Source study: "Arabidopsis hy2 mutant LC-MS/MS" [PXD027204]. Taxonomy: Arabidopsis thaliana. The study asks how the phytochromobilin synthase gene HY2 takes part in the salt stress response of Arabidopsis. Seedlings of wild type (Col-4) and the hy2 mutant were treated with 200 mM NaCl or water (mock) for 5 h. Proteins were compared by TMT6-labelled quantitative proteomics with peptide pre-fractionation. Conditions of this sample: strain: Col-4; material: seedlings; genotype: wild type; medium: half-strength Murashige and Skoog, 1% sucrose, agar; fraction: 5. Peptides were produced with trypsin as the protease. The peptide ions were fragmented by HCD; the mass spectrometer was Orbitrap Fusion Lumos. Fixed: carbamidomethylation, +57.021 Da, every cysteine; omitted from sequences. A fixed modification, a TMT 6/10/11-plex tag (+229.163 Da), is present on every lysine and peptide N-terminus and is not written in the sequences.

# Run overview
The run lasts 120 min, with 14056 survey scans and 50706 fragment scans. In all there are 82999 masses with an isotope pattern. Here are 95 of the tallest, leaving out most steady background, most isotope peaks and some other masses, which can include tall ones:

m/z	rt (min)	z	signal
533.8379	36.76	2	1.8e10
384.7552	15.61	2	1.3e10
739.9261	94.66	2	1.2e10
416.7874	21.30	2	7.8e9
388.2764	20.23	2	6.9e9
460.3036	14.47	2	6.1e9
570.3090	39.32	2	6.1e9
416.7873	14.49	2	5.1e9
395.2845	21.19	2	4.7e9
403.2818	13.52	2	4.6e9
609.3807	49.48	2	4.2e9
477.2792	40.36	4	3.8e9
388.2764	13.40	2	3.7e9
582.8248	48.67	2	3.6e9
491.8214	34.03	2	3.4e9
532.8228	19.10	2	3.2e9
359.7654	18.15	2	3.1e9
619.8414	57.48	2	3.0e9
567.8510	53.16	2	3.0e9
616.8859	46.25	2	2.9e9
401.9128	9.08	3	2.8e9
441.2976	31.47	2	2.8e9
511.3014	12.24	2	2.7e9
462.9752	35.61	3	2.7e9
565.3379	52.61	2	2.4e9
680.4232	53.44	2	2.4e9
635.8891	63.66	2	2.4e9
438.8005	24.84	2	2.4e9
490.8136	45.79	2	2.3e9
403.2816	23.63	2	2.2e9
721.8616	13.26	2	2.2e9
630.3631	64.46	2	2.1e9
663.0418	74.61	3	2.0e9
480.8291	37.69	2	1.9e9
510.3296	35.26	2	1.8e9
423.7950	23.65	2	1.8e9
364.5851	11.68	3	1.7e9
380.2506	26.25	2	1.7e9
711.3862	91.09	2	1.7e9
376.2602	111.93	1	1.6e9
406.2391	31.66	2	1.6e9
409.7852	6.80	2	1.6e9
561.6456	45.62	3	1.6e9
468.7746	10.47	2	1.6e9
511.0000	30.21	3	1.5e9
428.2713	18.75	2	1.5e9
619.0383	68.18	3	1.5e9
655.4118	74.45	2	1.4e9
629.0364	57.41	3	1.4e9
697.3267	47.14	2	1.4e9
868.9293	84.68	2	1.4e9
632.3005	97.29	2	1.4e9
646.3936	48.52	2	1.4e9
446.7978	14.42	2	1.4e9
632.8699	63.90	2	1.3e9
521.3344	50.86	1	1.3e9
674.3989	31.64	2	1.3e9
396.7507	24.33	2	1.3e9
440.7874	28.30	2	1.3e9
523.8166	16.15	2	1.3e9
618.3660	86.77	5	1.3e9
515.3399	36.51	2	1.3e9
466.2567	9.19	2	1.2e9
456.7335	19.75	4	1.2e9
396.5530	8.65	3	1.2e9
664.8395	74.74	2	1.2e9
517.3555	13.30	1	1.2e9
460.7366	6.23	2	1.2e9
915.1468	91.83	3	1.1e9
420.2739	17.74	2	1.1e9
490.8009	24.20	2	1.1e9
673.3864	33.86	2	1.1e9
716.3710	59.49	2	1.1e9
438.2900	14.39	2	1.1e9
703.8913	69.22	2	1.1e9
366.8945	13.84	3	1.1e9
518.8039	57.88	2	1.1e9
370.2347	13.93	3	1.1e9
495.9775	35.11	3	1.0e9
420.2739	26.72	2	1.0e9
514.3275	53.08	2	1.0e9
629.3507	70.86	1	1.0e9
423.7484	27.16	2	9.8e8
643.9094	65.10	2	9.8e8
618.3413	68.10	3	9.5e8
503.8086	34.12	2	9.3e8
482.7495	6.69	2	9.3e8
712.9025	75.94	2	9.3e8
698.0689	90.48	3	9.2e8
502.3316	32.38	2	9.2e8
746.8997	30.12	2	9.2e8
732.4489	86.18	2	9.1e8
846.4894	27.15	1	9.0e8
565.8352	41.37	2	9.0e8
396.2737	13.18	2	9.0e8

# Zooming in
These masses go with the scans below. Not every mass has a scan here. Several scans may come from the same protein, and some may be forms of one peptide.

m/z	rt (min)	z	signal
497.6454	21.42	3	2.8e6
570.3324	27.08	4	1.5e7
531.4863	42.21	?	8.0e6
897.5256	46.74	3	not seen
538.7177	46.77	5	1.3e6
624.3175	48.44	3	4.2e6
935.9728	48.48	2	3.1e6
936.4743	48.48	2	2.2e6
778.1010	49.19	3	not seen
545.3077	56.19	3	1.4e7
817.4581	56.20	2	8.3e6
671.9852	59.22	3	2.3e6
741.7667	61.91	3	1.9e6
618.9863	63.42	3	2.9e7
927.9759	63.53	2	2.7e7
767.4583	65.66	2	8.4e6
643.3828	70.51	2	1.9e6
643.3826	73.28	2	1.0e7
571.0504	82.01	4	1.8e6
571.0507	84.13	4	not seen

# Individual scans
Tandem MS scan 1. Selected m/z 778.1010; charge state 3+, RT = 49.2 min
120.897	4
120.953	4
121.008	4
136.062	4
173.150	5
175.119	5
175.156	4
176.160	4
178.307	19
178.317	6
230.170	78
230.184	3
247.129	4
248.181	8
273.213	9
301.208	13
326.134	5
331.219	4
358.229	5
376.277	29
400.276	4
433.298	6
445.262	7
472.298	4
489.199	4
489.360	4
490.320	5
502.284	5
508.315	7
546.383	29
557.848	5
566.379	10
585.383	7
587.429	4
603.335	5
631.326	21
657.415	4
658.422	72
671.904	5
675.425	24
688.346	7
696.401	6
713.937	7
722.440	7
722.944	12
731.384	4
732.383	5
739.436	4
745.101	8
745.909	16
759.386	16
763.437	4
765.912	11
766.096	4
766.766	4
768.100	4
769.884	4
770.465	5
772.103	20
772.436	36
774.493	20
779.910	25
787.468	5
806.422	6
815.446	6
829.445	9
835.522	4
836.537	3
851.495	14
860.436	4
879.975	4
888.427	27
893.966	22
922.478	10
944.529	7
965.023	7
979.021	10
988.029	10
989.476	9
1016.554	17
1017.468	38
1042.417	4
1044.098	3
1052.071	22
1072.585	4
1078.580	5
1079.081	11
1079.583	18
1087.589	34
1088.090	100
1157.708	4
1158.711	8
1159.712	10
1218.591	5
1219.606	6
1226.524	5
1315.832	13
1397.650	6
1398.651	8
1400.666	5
Peaks accounted for: 230.170 -> intact tag, 658.422 -> y8++, 1017.468 -> b9, 772.436 -> p-NH3+++, 376.277 -> y1, 546.383 -> y3, 888.427 -> b8, 779.910 -> b12++, 675.425 -> y4, 893.966 -> b14++, 631.326 -> b5, 774.493 -> y5, 772.103 -> p-H2O+++, 1016.554 -> y16++, 759.386 -> b7, 851.495 -> y12++, 301.208 -> b1, 1315.832 -> y8, 722.944 -> y9++, 979.021 -> b16++, 566.379 -> y6++, 922.478 -> b15++, 273.213 -> a1, 989.476 -> a9, 829.445 -> b13++, 944.529 -> y14++, 713.937 -> y9-H2O++, 688.346 -> b6, 445.262 -> b3, 770.465 -> internal-PSKVE, 358.229 -> b2, 502.284 -> b4, 603.335 -> a5, 787.468 -> y10++, 860.436 -> a8, 489.360 -> y2, 657.415 -> y4-H2O
Proposed peptides: {"AGSGEGAEEPSKVEGLK": "90%"}
Source protein: Methyl-CpG-binding domain-containing protein 10 (MBD10, Q9XI36)

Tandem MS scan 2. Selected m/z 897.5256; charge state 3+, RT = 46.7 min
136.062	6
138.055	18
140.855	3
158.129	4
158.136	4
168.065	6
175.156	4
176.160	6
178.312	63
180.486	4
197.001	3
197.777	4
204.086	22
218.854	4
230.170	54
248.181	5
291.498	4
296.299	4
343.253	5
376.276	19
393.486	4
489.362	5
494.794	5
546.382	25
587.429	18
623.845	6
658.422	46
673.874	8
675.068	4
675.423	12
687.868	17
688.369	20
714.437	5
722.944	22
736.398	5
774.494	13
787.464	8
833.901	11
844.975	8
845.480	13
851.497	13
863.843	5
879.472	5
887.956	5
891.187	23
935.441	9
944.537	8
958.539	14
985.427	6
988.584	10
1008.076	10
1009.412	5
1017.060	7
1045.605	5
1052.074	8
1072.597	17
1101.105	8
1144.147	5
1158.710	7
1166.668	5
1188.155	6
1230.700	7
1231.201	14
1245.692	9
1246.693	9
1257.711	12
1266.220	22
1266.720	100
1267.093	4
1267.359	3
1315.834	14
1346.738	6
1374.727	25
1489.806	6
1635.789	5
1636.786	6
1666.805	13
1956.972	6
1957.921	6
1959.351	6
Peaks accounted for: 230.170 -> intact tag, 658.422 -> y8++, 1374.727 -> b10, 546.382 -> y3, 891.187 -> p-H2O+++, 722.944 -> y9++, 688.369 -> b10++ isotope, 376.276 -> y1, 587.429 -> b1, 687.868 -> b10++, 1072.597 -> b15++, 1315.834 -> y8, 958.539 -> b13++, 851.497 -> y12++, 774.494 -> y5, 675.423 -> y4, 1008.076 -> b14++, 988.584 -> b6, 1246.693 -> b9 isotope, 1245.692 -> b9, 787.464 -> y10++, 1052.074 -> y17++, 1101.105 -> b16++, 1346.738 -> a10, 714.437 -> y9-NH3++, 489.362 -> y2, 736.398 -> b11++, 1045.605 -> b7, 494.794 -> b6++
Proposed peptides: {"KAGSGEGAEEPSKVEGLK picked at isotope +1": "99%"}
Source protein: Methyl-CpG-binding domain-containing protein 10 (MBD10, Q9XI36)

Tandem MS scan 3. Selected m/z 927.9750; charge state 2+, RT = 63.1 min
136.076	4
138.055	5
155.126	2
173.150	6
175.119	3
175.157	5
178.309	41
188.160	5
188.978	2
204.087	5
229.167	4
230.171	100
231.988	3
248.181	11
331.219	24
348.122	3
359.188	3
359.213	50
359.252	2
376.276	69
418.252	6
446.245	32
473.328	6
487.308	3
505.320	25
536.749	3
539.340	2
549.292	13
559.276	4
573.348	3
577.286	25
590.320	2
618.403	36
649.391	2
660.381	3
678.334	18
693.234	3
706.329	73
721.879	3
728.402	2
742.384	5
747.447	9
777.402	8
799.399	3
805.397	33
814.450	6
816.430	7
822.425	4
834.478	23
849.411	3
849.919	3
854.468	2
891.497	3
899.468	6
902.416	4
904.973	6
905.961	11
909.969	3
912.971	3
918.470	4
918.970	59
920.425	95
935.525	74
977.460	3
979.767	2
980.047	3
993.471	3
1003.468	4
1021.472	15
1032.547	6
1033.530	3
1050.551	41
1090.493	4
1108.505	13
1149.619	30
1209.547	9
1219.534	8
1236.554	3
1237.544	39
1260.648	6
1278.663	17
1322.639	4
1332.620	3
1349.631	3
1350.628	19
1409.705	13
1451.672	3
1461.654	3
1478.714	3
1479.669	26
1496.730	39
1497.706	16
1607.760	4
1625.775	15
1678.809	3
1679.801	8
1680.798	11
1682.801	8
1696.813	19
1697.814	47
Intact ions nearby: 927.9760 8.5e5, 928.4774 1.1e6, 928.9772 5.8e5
Peaks accounted for: 230.171 -> intact tag, 920.425 -> b6, 935.525 -> y6, 706.329 -> b4, 376.276 -> y1, 918.970 -> p-H2O++, 359.213 -> b1, 1050.551 -> y7, 1237.544 -> b9, 1496.730 -> y11, 618.403 -> y3, 805.397 -> b5, 446.245 -> b2, 1149.619 -> y8, 1479.669 -> b11, 505.320 -> y2, 577.286 -> b3, 331.219 -> a1, 834.478 -> y5, 1350.628 -> b10, 678.334 -> a4, 1278.663 -> y9, 1021.472 -> b7, 1108.505 -> b8, 549.292 -> a3, 1409.705 -> y10, 747.447 -> y4, 1209.547 -> a9, 777.402 -> a5, 1219.534 -> b9-H2O, 418.252 -> a2, 1032.547 -> y7-H2O, 1260.648 -> y9-H2O, 1090.493 -> b8-H2O, 1322.639 -> a10, 902.416 -> b6-H2O, 559.276 -> b3-H2O, 1003.468 -> b7-H2O, 348.122 -> internal-SME, 1033.530 -> y7-NH3, 487.308 -> y2-H2O, 1461.654 -> b11-H2O, 1332.620 -> b10-H2O, 1451.672 -> a11, 1478.714 -> y11-H2O, 993.471 -> a7, 359.252 -> y1-NH3
Proposed peptides: {"ESMEVDTSELEK": "99%"}
Source protein: Methyl-CpG-binding domain-containing protein 10 (MBD10, Q9XI36)

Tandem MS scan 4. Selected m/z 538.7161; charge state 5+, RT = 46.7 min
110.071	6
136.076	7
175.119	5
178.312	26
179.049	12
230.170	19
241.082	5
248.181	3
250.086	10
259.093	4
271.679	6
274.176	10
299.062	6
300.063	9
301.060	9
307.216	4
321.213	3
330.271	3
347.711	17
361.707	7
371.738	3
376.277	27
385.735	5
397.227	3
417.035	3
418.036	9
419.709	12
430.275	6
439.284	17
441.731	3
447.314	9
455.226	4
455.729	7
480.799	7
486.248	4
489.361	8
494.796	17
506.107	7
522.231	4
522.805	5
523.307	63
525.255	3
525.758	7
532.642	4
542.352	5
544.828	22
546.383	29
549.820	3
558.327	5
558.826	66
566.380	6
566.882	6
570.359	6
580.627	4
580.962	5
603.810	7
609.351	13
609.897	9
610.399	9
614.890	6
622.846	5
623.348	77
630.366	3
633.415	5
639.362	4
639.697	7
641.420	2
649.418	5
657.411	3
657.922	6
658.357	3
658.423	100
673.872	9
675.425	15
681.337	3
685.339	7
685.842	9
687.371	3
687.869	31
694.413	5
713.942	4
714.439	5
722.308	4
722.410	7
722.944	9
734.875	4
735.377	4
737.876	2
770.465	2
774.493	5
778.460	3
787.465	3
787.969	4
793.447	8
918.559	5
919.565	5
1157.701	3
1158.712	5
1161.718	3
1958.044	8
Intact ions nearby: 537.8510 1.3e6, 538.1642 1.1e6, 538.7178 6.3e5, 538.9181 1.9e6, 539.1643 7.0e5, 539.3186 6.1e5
Compared with scan 1, this peptide measures about 357.26 Da heavier. Recurring here: scan 1's y2, y3, y4, y5, y6++, y8++, y9++ and y10++.
Peaks accounted for: 658.423 -> y8++, 623.348 -> b9++, 558.826 -> b8++, 523.307 -> b7++, 687.869 -> b10++, 546.383 -> y3, 376.277 -> y1, 230.170 -> intact tag, 439.284 -> y8+++, 494.796 -> b6++, 675.425 -> y4, 610.399 -> y7++ isotope, 609.897 -> y7++, 722.944 -> y9++, 1958.044 -> y15-NH3, 489.361 -> y2, 639.697 -> b13+++ isotope, 566.882 -> y6++ isotope, 566.380 -> y6++, 430.275 -> b5++, 714.439 -> y9-H2O++ isotope, 241.082 -> internal-EE-H2O, 774.493 -> y5, 649.418 -> y8-H2O++, 542.352 -> internal-PSK, 639.362 -> b13+++, 713.942 -> y9-H2O++, 787.969 -> y10++ isotope, 259.093 -> internal-EE, 787.465 -> y10++, 549.820 -> b8-H2O++, 657.411 -> y4-H2O, 778.460 -> y10-H2O++, 641.420 -> internal-PSKV, 770.465 -> internal-PSKVE
Proposed peptides: {"KAGSGEGAEEPSKVEGLK": "99%"}
Source protein: Methyl-CpG-binding domain-containing protein 10 (MBD10, Q9XI36)

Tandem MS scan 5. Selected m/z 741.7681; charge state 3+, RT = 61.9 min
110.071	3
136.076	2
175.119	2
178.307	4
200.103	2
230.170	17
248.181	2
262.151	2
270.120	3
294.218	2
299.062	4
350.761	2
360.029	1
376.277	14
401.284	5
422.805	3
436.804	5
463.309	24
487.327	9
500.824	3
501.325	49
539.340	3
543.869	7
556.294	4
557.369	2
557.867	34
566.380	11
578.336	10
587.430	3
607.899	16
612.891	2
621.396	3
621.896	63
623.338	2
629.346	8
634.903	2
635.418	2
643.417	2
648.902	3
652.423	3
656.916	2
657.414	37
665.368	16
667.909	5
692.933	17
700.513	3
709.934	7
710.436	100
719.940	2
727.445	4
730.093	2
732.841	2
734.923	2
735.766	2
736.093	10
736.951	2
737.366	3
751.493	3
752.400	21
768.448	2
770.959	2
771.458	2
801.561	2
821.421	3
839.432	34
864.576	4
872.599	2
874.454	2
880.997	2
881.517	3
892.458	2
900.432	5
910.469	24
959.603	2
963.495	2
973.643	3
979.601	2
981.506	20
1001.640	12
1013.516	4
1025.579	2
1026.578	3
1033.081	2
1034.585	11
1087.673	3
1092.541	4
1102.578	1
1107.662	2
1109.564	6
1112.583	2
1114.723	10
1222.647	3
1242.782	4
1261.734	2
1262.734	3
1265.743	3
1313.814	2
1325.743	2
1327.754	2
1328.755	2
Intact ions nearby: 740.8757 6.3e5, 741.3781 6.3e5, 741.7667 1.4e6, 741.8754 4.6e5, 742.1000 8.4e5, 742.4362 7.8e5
Peaks accounted for: 621.896 -> b7++, 501.325 -> b5++, 657.414 -> b8++, 557.867 -> b6++, 839.432 -> y6, 910.469 -> y7, 463.309 -> y2, 752.400 -> y5, 981.506 -> y8, 230.170 -> intact tag, 692.933 -> b9++, 665.368 -> y4, 376.277 -> y1, 1001.640 -> b5, 578.336 -> y3, 736.093 -> p-NH3+++, 1114.723 -> b6, 1109.564 -> y9, 401.284 -> b3++, 436.804 -> b4++, 1242.782 -> b7, 727.445 -> b10-H2O++, 1092.541 -> y9-NH3, 587.430 -> b1, 821.421 -> y6-H2O, 648.902 -> b8-NH3++, 973.643 -> a5, 700.513 -> b2, 1222.647 -> y10, 350.761 -> b2++, 735.766 -> p-H2O+++, 872.599 -> b4, 294.218 -> b1++, 801.561 -> b3, 880.997 -> b13++, 1313.814 -> b8, 771.458 -> b11-NH3++, 612.891 -> b7-H2O++, 963.495 -> y8-H2O, 770.959 -> b11-H2O++, 200.103 -> internal-QA, 892.458 -> y7-H2O
Proposed peptides: {"KITAELQAASSSDSK": "99%"}
Source protein: Beta carbonic anhydrase 2, chloroplastic (BCA2, P42737)

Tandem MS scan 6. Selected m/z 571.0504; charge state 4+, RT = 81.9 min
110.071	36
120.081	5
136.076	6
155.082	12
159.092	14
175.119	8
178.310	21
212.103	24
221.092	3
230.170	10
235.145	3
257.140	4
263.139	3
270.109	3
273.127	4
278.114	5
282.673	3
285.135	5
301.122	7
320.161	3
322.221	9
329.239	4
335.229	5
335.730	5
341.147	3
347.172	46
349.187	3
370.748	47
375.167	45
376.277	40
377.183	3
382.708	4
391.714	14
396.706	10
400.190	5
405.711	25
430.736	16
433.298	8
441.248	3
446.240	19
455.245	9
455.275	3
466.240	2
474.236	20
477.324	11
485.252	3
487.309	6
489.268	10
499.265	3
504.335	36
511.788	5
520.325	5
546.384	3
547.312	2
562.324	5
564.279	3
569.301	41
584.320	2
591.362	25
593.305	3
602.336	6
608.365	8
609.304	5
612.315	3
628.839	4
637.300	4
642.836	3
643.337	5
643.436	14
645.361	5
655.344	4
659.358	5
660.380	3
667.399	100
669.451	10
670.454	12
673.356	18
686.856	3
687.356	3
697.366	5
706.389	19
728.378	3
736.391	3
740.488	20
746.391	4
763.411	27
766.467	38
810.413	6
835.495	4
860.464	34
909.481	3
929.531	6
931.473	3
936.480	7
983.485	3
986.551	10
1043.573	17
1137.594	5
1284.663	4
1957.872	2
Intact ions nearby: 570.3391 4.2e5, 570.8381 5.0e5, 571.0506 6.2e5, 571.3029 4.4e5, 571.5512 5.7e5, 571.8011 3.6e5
Peaks accounted for: 569.301 -> b8++, 110.071 -> H immonium, 860.464 -> y8, 763.411 -> y7, 405.711 -> b5++, 591.362 -> y5, 706.389 -> y6, 446.240 -> b6-H2O++, 673.356 -> b4, 430.736 -> y8++, 489.268 -> b2, 230.170 -> intact tag, 396.706 -> b5-H2O++, 455.245 -> b6++, 175.119 -> y1, 810.413 -> b5, 120.081 -> F immonium, 1137.594 -> b8, 520.325 -> y4, 645.361 -> a4, 511.788 -> b7++, 643.337 -> b9++ isotope, 655.344 -> b4-H2O, 1284.663 -> b9, 329.239 -> b1, 746.391 -> y7-NH3, 642.836 -> b9++, 687.356 -> y12++ isotope, 736.391 -> y13++, 909.481 -> b6, 270.109 -> internal-PGD, 564.279 -> b13+++, 686.856 -> y12++, 341.147 -> internal-PGDA, 499.265 -> y9++
Proposed peptides: {"VCPSHVLDFHPGDAFVVR": "99%"}
Source protein: Beta carbonic anhydrase 2, chloroplastic (BCA2, P42737)
Likely co-fragmented peptide: DSGIGSQGVTNSINLMTK (4+), giving 376.277 -> y1, 477.324 -> y2, 602.336 -> b4, 608.365 -> y3, 659.358 -> b5, 835.495 -> y5, 931.473 -> b8

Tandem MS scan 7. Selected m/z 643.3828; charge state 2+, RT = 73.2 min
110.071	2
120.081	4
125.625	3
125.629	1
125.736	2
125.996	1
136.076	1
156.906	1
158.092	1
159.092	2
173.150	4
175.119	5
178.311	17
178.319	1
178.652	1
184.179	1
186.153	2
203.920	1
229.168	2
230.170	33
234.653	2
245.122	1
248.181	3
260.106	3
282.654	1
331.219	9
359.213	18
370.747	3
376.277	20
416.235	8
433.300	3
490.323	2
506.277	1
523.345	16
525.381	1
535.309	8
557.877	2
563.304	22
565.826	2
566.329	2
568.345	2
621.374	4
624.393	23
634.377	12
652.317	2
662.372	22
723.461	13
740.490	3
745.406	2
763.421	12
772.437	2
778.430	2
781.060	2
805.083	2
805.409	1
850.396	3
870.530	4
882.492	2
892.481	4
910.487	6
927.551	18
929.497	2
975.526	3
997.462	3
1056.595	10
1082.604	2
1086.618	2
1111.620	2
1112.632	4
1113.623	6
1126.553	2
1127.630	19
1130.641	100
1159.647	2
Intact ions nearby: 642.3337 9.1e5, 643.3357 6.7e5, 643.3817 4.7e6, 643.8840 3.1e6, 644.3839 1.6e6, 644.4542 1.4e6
Peaks accounted for: 230.170 -> intact tag, 624.393 -> y3, 563.304 -> b3, 662.372 -> b4, 376.277 -> y1, 927.551 -> y6, 359.213 -> b1, 523.345 -> y2, 723.461 -> y4, 634.377 -> p-H2O++, 763.421 -> b5, 331.219 -> a1, 416.235 -> b2, 535.309 -> a3, 910.487 -> b6, 120.081 -> F immonium, 870.530 -> y5, 892.481 -> b6-H2O, 882.492 -> a6, 745.406 -> b5-H2O
Proposed peptides: {"EGFVTFK": "99%"}
Source protein: Beta carbonic anhydrase 2, chloroplastic (BCA2, P42737)

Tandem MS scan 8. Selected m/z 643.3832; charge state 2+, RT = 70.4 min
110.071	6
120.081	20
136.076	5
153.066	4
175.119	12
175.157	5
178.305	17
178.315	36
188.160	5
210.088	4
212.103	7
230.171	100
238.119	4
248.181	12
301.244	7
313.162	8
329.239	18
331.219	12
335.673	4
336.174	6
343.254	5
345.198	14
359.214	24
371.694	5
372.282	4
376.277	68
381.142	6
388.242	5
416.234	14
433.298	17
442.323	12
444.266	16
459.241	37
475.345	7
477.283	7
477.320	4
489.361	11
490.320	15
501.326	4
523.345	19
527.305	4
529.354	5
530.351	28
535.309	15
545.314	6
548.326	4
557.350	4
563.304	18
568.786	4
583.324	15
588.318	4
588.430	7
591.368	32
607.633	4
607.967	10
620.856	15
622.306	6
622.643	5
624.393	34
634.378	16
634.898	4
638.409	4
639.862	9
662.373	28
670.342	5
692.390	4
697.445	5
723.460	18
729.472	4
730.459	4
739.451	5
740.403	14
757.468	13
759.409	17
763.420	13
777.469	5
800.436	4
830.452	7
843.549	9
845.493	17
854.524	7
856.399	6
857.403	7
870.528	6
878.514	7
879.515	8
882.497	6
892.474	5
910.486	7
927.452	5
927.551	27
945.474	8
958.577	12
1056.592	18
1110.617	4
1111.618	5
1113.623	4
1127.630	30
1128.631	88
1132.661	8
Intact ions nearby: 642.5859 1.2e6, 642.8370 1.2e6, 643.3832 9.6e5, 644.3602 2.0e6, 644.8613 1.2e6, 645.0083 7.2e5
Same precursor as scan 7, but 3 min earlier. Shared peaks include that scan's b5, b6, y1, y2, y3, y4, y5 and y6.
Peaks accounted for: 230.171 -> intact tag, 376.277 -> y1, 624.393 -> y3, 662.373 -> b4, 927.551 -> y6, 359.214 -> b1, 120.081 -> F immonium, 523.345 -> y2, 563.304 -> b3, 723.460 -> y4, 634.378 -> p-H2O++, 535.309 -> a3, 416.234 -> b2, 763.420 -> b5, 331.219 -> a1, 910.486 -> b6, 870.528 -> y5, 882.497 -> a6, 892.474 -> b6-H2O, 388.242 -> a2
Proposed peptides: {"EGFVTFK": "99%"}
Source protein: Beta carbonic anhydrase 2, chloroplastic (BCA2, P42737)

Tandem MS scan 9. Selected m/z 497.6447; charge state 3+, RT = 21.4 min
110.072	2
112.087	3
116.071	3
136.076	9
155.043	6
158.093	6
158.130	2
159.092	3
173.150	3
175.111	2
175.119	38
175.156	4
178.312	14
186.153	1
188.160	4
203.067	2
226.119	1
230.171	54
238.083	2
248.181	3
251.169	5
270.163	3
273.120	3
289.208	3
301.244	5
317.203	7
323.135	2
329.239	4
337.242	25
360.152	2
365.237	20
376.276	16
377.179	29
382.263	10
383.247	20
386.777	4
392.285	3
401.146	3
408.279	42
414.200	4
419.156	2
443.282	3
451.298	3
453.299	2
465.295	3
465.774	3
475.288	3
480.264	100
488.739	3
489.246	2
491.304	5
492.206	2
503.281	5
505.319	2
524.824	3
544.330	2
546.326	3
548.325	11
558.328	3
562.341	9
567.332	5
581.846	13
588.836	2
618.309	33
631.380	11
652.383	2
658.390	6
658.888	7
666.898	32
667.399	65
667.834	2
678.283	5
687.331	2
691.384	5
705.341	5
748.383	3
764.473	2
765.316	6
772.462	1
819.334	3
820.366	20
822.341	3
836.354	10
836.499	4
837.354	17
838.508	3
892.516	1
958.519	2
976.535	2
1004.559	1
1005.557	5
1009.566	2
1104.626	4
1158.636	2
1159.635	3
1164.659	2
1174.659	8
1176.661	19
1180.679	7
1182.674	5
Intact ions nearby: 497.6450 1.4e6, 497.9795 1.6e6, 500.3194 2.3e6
Peaks accounted for: 230.171 -> intact tag, 376.276 -> y1, 581.846 -> y6++, 562.341 -> y3, 691.384 -> y4, 301.244 -> a1, 329.239 -> b1, 465.295 -> b4++, 443.282 -> b2, 524.824 -> y5++, 558.328 -> b6++, 505.319 -> y2, 544.330 -> y3-H2O
Proposed peptides: {"VNKEGEK": "90%"}
Source protein: Methyl-CpG-binding domain-containing protein 10 (MBD10, Q9XI36)

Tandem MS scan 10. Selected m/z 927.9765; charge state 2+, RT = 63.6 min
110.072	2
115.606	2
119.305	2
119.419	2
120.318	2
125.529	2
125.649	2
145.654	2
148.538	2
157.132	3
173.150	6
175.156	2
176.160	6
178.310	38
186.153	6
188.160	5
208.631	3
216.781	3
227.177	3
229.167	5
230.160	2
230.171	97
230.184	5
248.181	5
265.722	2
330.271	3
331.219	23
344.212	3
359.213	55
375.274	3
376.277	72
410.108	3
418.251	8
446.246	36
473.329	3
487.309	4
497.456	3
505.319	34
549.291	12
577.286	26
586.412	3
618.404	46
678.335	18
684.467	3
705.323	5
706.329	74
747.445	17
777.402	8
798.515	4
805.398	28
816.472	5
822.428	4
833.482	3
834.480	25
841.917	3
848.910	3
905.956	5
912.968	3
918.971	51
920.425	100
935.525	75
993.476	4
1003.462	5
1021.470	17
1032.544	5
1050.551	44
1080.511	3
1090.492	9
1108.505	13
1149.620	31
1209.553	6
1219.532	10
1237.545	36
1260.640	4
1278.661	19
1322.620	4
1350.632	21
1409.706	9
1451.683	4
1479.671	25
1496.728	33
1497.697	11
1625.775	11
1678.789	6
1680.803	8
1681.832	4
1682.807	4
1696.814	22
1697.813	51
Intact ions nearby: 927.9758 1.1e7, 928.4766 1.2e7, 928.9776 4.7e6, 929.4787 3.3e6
Same precursor as scan 3. Shared peaks include that scan's y4, y5, y6, y7, y8, y9, y10 and y11.
Peaks accounted for: 920.425 -> b6, 230.171 -> intact tag, 935.525 -> y6, 706.329 -> b4, 376.277 -> y1, 359.213 -> b1, 918.971 -> p-H2O++, 618.404 -> y3, 1050.551 -> y7, 1237.545 -> b9, 446.246 -> b2, 505.319 -> y2, 1496.728 -> y11, 1149.620 -> y8, 805.398 -> b5, 577.286 -> b3, 834.480 -> y5, 1479.671 -> b11, 331.219 -> a1, 1350.632 -> b10, 1278.661 -> y9, 678.335 -> a4, 1021.470 -> b7, 747.445 -> y4, 1108.505 -> b8, 549.291 -> a3, 1219.532 -> b9-H2O, 1090.492 -> b8-H2O, 1409.706 -> y10, 777.402 -> a5, 418.251 -> a2, 1209.553 -> a9, 1032.544 -> y7-H2O, 1003.462 -> b7-H2O, 816.472 -> y5-H2O, 1451.683 -> a11, 993.476 -> a7, 487.309 -> y2-H2O, 1080.511 -> a8
Proposed peptides: {"ESMEVDTSELEK": "99%"}
Source protein: Methyl-CpG-binding domain-containing protein 10 (MBD10, Q9XI36)

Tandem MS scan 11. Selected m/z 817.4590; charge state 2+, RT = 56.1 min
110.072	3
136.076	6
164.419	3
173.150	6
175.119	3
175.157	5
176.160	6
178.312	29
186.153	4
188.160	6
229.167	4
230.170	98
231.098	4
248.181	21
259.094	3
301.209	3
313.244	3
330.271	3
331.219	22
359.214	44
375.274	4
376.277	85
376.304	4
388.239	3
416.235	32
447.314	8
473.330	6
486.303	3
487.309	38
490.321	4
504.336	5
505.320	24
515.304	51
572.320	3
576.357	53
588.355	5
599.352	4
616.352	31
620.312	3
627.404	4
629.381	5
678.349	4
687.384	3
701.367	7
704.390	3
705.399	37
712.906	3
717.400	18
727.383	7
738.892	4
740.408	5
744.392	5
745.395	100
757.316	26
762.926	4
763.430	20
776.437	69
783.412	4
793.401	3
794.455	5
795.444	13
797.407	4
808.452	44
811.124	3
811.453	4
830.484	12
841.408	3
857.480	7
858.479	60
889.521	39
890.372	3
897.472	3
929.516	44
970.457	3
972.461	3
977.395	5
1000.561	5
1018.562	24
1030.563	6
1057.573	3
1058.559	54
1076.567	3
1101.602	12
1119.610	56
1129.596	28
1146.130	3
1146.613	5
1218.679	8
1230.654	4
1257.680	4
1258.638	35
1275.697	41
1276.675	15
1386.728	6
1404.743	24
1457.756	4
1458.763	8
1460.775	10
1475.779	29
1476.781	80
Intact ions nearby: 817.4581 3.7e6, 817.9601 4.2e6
Peaks accounted for: 745.395 -> b5, 230.170 -> intact tag, 376.277 -> y1, 776.437 -> y5, 858.479 -> b6, 1119.610 -> y8, 1058.559 -> b8, 576.357 -> y3, 515.304 -> b3, 359.214 -> b1, 929.516 -> b7, 808.452 -> p-H2O++, 1275.697 -> y10, 889.521 -> y6, 487.309 -> a3, 705.399 -> y4, 1258.638 -> b10, 416.235 -> b2, 616.352 -> b4, 1129.596 -> b9, 505.320 -> y2, 1018.562 -> y7, 331.219 -> a1, 717.400 -> a5, 830.484 -> a6, 1101.602 -> y8-H2O, 1218.679 -> y9, 727.383 -> b5-H2O, 1030.563 -> a8, 1000.561 -> y7-H2O, 588.355 -> a4, 231.098 -> internal-TE, 1257.680 -> y10-H2O, 687.384 -> y4-H2O, 388.239 -> a2
Proposed peptides: {"EGVTEIAEAEK": "99%"}
Source protein: Methyl-CpG-binding domain-containing protein 10 (MBD10, Q9XI36)

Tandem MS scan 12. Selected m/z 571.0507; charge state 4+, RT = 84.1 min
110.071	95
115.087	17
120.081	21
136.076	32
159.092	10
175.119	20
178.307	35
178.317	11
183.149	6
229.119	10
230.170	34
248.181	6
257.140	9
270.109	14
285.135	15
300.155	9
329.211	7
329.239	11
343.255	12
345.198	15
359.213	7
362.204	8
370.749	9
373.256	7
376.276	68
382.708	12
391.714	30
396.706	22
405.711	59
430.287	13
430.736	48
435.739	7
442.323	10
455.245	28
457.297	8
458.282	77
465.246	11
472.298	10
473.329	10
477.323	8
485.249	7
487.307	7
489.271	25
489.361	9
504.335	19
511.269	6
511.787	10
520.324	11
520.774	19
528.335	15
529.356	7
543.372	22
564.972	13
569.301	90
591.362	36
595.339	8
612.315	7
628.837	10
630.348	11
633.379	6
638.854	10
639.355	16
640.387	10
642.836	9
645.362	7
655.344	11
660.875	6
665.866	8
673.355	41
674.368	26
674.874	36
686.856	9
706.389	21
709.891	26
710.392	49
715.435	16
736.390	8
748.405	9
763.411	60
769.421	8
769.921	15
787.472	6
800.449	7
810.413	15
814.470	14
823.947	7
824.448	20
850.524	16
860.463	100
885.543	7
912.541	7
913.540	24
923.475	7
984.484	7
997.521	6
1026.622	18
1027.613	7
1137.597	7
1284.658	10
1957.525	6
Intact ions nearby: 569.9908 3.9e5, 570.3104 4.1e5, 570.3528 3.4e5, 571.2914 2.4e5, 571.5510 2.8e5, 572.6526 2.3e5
The same precursor as scan 6, but 2 min later. The peaks in common include that scan's y4, y5, y6, y7, y8, y8++, y12++ and y13++.
Peaks accounted for: 860.463 -> y8, 110.071 -> H immonium, 569.301 -> b8++, 763.411 -> y7, 405.711 -> b5++, 430.736 -> y8++, 673.355 -> b4, 591.362 -> y5, 230.170 -> intact tag, 455.245 -> b6++, 489.271 -> b2, 396.706 -> b5-H2O++, 120.081 -> F immonium, 706.389 -> y6, 175.119 -> y1, 810.413 -> b5, 285.135 -> internal-FH, 270.109 -> internal-PGD, 465.246 -> internal-HVLD, 520.324 -> y4, 329.239 -> b1, 655.344 -> b4-H2O, 1284.658 -> b9, 511.787 -> b7++, 229.119 -> internal-LD, 642.836 -> b9++, 686.856 -> y12++, 257.140 -> internal-FH-CO, 736.390 -> y13++, 1137.597 -> b8, 645.362 -> a4, 373.256 -> y3, 997.521 -> y9
Proposed peptides: {"VCPSHVLDFHPGDAFVVR": "99%"}
Source protein: Beta carbonic anhydrase 2, chloroplastic (BCA2, P42737)

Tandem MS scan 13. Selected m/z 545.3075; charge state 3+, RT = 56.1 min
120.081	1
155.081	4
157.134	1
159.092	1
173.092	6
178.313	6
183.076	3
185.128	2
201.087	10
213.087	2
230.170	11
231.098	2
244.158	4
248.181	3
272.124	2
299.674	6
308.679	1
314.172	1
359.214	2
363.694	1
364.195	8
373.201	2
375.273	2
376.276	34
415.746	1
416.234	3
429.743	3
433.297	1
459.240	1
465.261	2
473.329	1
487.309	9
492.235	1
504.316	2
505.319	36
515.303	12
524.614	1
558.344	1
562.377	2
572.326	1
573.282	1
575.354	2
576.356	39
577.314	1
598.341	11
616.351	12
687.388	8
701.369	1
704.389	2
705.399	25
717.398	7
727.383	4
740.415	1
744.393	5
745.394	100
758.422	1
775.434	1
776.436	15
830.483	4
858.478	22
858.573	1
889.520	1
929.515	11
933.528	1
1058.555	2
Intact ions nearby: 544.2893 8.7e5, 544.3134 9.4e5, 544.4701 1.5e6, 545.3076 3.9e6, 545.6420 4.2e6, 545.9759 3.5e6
The same neutral mass as scan 11, at another charge and at about the same time. The peaks in common include that scan's b7, b8, y1, y2, y3, y4, y5 and y6.
Peaks accounted for: 745.394 -> b5, 576.356 -> y3, 505.319 -> y2, 376.276 -> y1, 705.399 -> y4, 858.478 -> b6, 776.436 -> y5, 515.303 -> b3, 616.351 -> b4, 929.515 -> b7, 598.341 -> b4-H2O, 230.170 -> intact tag, 201.087 -> internal-AE, 487.309 -> a3, 687.388 -> y4-H2O, 717.398 -> a5, 173.092 -> internal-AE-CO, 727.383 -> b5-H2O, 244.158 -> y2-H2O++, 830.483 -> a6, 416.234 -> b2, 183.076 -> internal-AE-H2O, 1058.555 -> b8, 359.214 -> b1, 185.128 -> internal-IA, 231.098 -> internal-TE, 272.124 -> internal-AEA, 213.087 -> internal-TE-H2O, 314.172 -> internal-EIA, 558.344 -> y3-H2O, 889.520 -> y6, 758.422 -> y5-H2O, 157.134 -> internal-IA-CO
Proposed peptides: {"EGVTEIAEAEK": "99%"}
Source protein: Methyl-CpG-binding domain-containing protein 10 (MBD10, Q9XI36)

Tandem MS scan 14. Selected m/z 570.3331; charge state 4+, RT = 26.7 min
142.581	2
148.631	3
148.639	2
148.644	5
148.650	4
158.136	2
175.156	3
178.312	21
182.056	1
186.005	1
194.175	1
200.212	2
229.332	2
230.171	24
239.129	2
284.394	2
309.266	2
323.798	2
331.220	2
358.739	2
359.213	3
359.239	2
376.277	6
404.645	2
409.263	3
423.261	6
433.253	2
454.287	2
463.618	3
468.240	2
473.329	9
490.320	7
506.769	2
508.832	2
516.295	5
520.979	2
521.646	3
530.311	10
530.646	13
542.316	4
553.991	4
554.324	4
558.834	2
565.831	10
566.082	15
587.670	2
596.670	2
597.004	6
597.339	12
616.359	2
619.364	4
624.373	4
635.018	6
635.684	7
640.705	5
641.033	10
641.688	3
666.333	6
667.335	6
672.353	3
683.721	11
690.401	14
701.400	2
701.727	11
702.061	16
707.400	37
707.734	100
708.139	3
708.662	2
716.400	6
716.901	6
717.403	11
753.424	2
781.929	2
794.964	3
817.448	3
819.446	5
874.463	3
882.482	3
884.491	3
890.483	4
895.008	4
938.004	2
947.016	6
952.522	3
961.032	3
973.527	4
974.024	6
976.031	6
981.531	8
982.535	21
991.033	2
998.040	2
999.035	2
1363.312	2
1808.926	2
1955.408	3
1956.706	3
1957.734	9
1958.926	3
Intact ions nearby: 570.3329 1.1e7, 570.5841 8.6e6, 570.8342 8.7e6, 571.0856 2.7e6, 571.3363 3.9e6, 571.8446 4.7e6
Peaks accounted for: 230.171 -> intact tag, 566.082 -> p-NH3++++, 690.401 -> y4, 530.646 -> b8+++ isotope, 597.339 -> b10+++ isotope, 717.403 -> y9++, 530.311 -> b8+++, 565.831 -> p-H2O++++, 490.320 -> y2, 376.277 -> y1, 423.261 -> b3++, 597.004 -> b10+++, 635.018 -> b11+++, 819.446 -> y5, 516.295 -> b5++, 640.705 -> y11+++, 554.324 -> b9+++ isotope, 624.373 -> y7++, 895.008 -> b10++, 890.483 -> y6, 619.364 -> y3, 553.991 -> b9+++, 359.213 -> b1, 794.964 -> b8++, 463.618 -> b6+++, 781.929 -> y10++, 358.739 -> b2++, 331.220 -> a1
Proposed peptides: {"EKEGEKAEAENK": "99%"}
Source protein: Methyl-CpG-binding domain-containing protein 10 (MBD10, Q9XI36)

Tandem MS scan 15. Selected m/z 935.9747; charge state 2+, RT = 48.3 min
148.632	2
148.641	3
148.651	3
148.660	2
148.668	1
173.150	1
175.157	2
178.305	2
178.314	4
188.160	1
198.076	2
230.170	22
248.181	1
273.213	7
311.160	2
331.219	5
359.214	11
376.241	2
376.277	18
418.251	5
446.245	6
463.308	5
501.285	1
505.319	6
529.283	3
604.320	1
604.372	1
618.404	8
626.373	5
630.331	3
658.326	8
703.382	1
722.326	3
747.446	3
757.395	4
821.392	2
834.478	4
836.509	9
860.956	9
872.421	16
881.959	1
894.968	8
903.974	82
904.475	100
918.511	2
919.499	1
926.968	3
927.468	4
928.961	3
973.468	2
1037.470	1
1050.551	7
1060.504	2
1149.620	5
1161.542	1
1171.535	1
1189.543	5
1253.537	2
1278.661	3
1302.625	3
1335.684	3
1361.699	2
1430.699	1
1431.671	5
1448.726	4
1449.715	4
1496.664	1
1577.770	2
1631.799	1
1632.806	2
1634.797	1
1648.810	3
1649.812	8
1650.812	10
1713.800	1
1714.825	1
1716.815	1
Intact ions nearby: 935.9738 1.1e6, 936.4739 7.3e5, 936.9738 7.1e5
Relative to scan 10, the neutral mass is about 16.00 Da heavier. Recurring here: scan 10's y1, y2, y3, y4, y5, y7, y8 and y9. Shifted by that mass: that scan's b4 to 722.326, b5 to 821.392, b7 to 1037.470, b9 to 1253.537.
Peaks accounted for: 904.475 -> p-CH4SO++ isotope, 903.974 -> p-CH4SO++, 230.170 -> intact tag, 376.277 -> y1, 872.421 -> b6-CH4SO, 359.214 -> b1, 658.326 -> b4-CH4SO, 618.404 -> y3, 1050.551 -> y7, 446.245 -> b2, 505.319 -> y2, 331.219 -> a1, 1189.543 -> b9-CH4SO, 1149.620 -> y8, 418.251 -> a2, 1431.671 -> b11-CH4SO, 834.478 -> y5, 927.468 -> p-NH3++, 757.395 -> b5-CH4SO, 1448.726 -> y11-CH4SO, 1302.625 -> b10-CH4SO, 747.446 -> y4, 926.968 -> p-H2O++, 1278.661 -> y9, 722.326 -> b4, 529.283 -> b3-CH4SO, 973.468 -> b7-CH4SO, 1361.699 -> y10-CH4SO, 821.392 -> b5, 1253.537 -> b9, 1060.504 -> b8-CH4SO, 1037.470 -> b7
Proposed peptides: {"ESM[Oxidation]EVDTSELEK": "99%"}
Source protein: Methyl-CpG-binding domain-containing protein 10 (MBD10, Q9XI36)

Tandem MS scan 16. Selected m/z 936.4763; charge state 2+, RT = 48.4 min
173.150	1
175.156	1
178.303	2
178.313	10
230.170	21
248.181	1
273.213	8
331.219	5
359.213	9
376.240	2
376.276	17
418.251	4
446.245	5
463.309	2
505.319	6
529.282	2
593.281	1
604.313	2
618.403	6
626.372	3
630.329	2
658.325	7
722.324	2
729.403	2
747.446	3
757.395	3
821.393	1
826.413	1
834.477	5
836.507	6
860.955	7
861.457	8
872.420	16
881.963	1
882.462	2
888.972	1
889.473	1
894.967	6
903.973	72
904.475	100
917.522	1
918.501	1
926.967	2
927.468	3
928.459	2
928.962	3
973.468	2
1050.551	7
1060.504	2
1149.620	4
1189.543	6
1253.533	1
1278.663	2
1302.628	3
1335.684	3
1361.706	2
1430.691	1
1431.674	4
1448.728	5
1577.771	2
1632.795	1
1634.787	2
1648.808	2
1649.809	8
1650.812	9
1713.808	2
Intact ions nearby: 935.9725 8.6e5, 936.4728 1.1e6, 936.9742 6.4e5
Peaks accounted for: 904.475 -> p-CH4SO++ isotope, 903.973 -> p-CH4SO++, 230.170 -> intact tag, 376.276 -> y1, 872.420 -> b6-CH4SO, 359.213 -> b1, 658.325 -> b4-CH4SO, 1050.551 -> y7, 618.403 -> y3, 505.319 -> y2, 1189.543 -> b9-CH4SO, 1448.728 -> y11-CH4SO, 446.245 -> b2, 834.477 -> y5, 331.219 -> a1, 1431.674 -> b11-CH4SO, 1149.620 -> y8, 418.251 -> a2, 757.395 -> b5-CH4SO, 1302.628 -> b10-CH4SO, 927.468 -> p-NH3++, 747.446 -> y4, 1278.663 -> y9, 722.324 -> b4, 973.468 -> b7-CH4SO, 529.282 -> b3-CH4SO, 926.967 -> p-H2O++, 1060.504 -> b8-CH4SO, 1361.706 -> y10-CH4SO, 821.393 -> b5, 918.501 -> y6-NH3, 593.281 -> b3, 1253.533 -> b9, 917.522 -> y6-H2O
Proposed peptides: {"ESM[Oxidation]EVDTSELEK picked at isotope +1": "99%"}
Source protein: Methyl-CpG-binding domain-containing protein 10 (MBD10, Q9XI36)

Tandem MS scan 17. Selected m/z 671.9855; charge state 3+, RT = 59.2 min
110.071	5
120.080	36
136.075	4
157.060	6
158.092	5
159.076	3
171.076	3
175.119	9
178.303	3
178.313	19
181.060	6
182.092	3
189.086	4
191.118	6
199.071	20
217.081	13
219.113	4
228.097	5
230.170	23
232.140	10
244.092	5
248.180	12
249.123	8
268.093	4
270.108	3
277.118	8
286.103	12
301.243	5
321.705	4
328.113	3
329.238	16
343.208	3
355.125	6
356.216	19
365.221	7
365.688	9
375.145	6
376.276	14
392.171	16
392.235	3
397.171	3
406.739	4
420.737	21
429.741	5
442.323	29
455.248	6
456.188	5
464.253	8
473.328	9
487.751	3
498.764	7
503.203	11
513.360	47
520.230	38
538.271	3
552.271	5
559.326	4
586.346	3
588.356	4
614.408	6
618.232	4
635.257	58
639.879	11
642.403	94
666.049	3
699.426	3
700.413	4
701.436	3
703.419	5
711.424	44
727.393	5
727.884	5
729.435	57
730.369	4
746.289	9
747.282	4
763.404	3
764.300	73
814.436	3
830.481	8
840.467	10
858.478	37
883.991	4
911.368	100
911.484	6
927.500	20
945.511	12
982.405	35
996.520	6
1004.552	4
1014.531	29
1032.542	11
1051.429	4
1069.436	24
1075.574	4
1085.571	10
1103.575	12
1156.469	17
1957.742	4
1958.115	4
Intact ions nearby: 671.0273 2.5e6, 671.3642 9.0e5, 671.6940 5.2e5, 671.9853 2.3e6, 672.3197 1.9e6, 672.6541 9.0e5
Peaks accounted for: 911.368 -> y7, 642.403 -> b4, 764.300 -> y6, 635.257 -> y5, 729.435 -> b5, 513.360 -> b3, 711.424 -> b5-H2O, 520.230 -> y4, 858.478 -> b6, 120.080 -> F immonium, 982.405 -> y8, 442.323 -> b2, 1014.531 -> b8-H2O, 1069.436 -> y9, 230.170 -> intact tag, 199.071 -> internal-ES-H2O, 927.500 -> b7-H2O, 1156.469 -> y10, 392.171 -> y3, 329.238 -> b1, 217.081 -> internal-ES, 945.511 -> b7, 1103.575 -> b9, 503.203 -> y4-NH3, 1032.542 -> b8, 840.467 -> b6-H2O, 232.140 -> y2, 1085.571 -> b9-H2O, 175.119 -> y1, 746.289 -> y6-H2O, 249.123 -> internal-FE-CO, 830.481 -> a6, 277.118 -> internal-FE, 191.118 -> internal-AF-CO, 614.408 -> a4, 375.145 -> y3-NH3, 301.243 -> a1, 158.092 -> y1-NH3, 456.188 -> y7++, 244.092 -> internal-DQ, 219.113 -> internal-AF, 189.086 -> internal-ES-CO, 1004.552 -> a8, 1051.429 -> y9-H2O, 618.232 -> y5-NH3, 701.436 -> a5, 159.076 -> internal-SA
Proposed peptides: {"VLAESESSAFEDQCGR": "99%"}
Source protein: Beta carbonic anhydrase 2, chloroplastic (BCA2, P42737)

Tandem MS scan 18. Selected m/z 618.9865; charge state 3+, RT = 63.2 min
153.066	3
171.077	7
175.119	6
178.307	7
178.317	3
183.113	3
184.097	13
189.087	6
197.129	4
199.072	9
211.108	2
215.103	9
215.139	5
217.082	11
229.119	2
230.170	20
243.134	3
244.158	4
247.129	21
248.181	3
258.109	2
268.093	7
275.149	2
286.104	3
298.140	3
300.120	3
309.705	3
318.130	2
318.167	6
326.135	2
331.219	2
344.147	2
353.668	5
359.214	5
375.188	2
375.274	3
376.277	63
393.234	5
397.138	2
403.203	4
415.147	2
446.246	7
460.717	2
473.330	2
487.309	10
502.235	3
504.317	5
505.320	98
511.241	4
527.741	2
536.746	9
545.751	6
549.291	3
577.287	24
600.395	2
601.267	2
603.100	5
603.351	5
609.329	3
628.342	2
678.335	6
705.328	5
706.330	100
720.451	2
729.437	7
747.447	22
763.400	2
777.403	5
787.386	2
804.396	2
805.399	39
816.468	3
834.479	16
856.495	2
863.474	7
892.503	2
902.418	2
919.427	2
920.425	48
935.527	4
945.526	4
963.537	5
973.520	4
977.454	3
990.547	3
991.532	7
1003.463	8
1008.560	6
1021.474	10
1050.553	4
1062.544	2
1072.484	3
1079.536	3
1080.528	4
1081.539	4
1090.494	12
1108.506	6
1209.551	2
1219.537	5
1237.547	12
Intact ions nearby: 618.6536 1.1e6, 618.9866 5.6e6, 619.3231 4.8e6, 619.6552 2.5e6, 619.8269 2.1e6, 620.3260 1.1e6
Same neutral mass as scan 10, at another charge and at about the same time. Recurring here: that scan's b8, b9, y1, y2, y4, y5, y6 and y7.
Peaks accounted for: 706.330 -> b4, 505.320 -> y2, 376.277 -> y1, 920.425 -> b6, 805.399 -> b5, 577.287 -> b3, 747.447 -> y4, 230.170 -> intact tag, 834.479 -> y5, 1090.494 -> b8-H2O, 1237.547 -> b9, 217.082 -> internal-DT, 487.309 -> y2-H2O, 1021.474 -> b7, 199.072 -> internal-DT-H2O, 215.103 -> internal-VD, 1003.463 -> b7-H2O, 446.246 -> b2, 171.077 -> internal-TS-H2O, 729.437 -> y4-H2O, 189.087 -> internal-TS, 678.335 -> a4, 1108.506 -> b8, 359.214 -> b1, 1219.537 -> b9-H2O, 215.139 -> internal-EL-CO, 777.403 -> a5, 935.527 -> y6, 1050.553 -> y7, 244.158 -> y2-H2O++, 300.120 -> internal-TSE-H2O, 309.705 -> y3++, 549.291 -> a3, 816.468 -> y5-H2O, 243.134 -> internal-EL, 1209.551 -> a9, 600.395 -> y3-H2O, 229.119 -> internal-EV, 331.219 -> a1, 787.386 -> b5-H2O, 211.108 -> internal-EV-H2O, 326.135 -> internal-EVD-H2O, 902.418 -> b6-H2O, 344.147 -> internal-EVD, 318.130 -> internal-TSE
Proposed peptides: {"ESMEVDTSELEK": "99%"}
Source protein: Methyl-CpG-binding domain-containing protein 10 (MBD10, Q9XI36)

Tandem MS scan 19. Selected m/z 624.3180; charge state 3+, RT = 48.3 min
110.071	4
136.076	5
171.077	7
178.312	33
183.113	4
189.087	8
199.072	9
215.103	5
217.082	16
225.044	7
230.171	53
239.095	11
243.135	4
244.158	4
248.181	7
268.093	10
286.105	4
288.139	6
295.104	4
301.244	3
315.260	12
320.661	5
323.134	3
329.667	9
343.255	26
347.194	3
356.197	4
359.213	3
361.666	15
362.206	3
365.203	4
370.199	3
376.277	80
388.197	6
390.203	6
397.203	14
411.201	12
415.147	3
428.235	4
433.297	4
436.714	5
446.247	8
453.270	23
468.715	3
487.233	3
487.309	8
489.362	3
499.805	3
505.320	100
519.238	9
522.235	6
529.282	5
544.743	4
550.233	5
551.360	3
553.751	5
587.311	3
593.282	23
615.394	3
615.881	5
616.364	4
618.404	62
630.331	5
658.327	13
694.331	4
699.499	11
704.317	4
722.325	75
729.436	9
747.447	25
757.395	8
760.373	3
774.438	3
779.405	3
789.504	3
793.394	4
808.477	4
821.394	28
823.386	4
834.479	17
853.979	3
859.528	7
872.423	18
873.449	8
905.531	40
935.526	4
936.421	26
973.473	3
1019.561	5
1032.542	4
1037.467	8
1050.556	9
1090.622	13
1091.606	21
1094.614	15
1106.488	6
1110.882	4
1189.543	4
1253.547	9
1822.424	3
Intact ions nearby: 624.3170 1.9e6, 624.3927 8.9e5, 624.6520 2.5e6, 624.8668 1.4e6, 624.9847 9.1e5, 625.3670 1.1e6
Same neutral mass as scan 15, in a different charge state and at about the same time. The peaks in common include scan 15's b7, b9, y1, y2, y3, y4, y5 and y7.
Peaks accounted for: 505.320 -> y2, 376.277 -> y1, 722.325 -> b4, 618.404 -> y3, 230.171 -> intact tag, 821.394 -> b5, 936.421 -> b6, 747.447 -> y4, 593.282 -> b3, 872.423 -> b6-CH4SO, 834.479 -> y5, 217.082 -> internal-DT, 658.327 -> b4-CH4SO, 199.072 -> internal-DT-H2O, 729.436 -> y4-H2O, 1253.547 -> b9, 1050.556 -> y7, 757.395 -> b5-CH4SO, 1037.467 -> b7, 487.309 -> y2-H2O, 446.247 -> b2, 189.087 -> internal-TS, 171.077 -> internal-TS-H2O, 1106.488 -> b8-H2O, 215.103 -> internal-VD, 529.282 -> b3-CH4SO, 1189.543 -> b9-CH4SO, 694.331 -> a4, 935.526 -> y6, 243.135 -> internal-EL, 428.235 -> b2-H2O, 244.158 -> y2-H2O++, 793.394 -> a5, 1032.542 -> y7-H2O, 704.317 -> b4-H2O, 973.473 -> b7-CH4SO, 359.213 -> b1
Proposed peptides: {"ESM[Oxidation]EVDTSELEK": "99%"}
Source protein: Methyl-CpG-binding domain-containing protein 10 (MBD10, Q9XI36)

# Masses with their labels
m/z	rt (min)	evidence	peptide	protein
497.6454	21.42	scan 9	VNKEGEK	MBD10
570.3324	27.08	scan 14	EKEGEKAEAENK	MBD10
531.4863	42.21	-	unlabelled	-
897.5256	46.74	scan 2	KAGSGEGAEEPSKVEGLK picked at isotope +1	MBD10
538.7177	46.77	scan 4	KAGSGEGAEEPSKVEGLK	MBD10
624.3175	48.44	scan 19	ESM[Oxidation]EVDTSELEK	MBD10
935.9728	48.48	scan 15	ESM[Oxidation]EVDTSELEK	MBD10
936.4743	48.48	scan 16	ESM[Oxidation]EVDTSELEK picked at isotope +1	MBD10
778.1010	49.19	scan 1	AGSGEGAEEPSKVEGLK	MBD10
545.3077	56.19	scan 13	EGVTEIAEAEK	MBD10
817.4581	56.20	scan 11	EGVTEIAEAEK	MBD10
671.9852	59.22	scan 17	VLAESESSAFEDQCGR	BCA2
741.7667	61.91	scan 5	KITAELQAASSSDSK	BCA2
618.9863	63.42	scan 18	ESMEVDTSELEK	MBD10
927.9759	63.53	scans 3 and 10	ESMEVDTSELEK	MBD10
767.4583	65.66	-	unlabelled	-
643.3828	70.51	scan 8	EGFVTFK	BCA2
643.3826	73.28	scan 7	EGFVTFK	BCA2
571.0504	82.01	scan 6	VCPSHVLDFHPGDAFVVR	BCA2
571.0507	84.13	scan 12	VCPSHVLDFHPGDAFVVR	BCA2

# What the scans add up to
- Scans 1, 2, 3, 4, 9, 10, 11, 13, 14, 15, 16, 18 and 19: 6 peptides of Methyl-CpG-binding domain-containing protein 10 (MBD10, Q9XI36). These scans cover residues 146-156, 169-175, 192-203 and 213-242 of its 384 residues.
- Scans 5, 6, 7, 8, 12 and 17: 4 peptides of Beta carbonic anhydrase 2, chloroplastic (BCA2, P42737). These scans cover residues 105-119, 129-135, 167-184 and 259-274 of its 331 residues.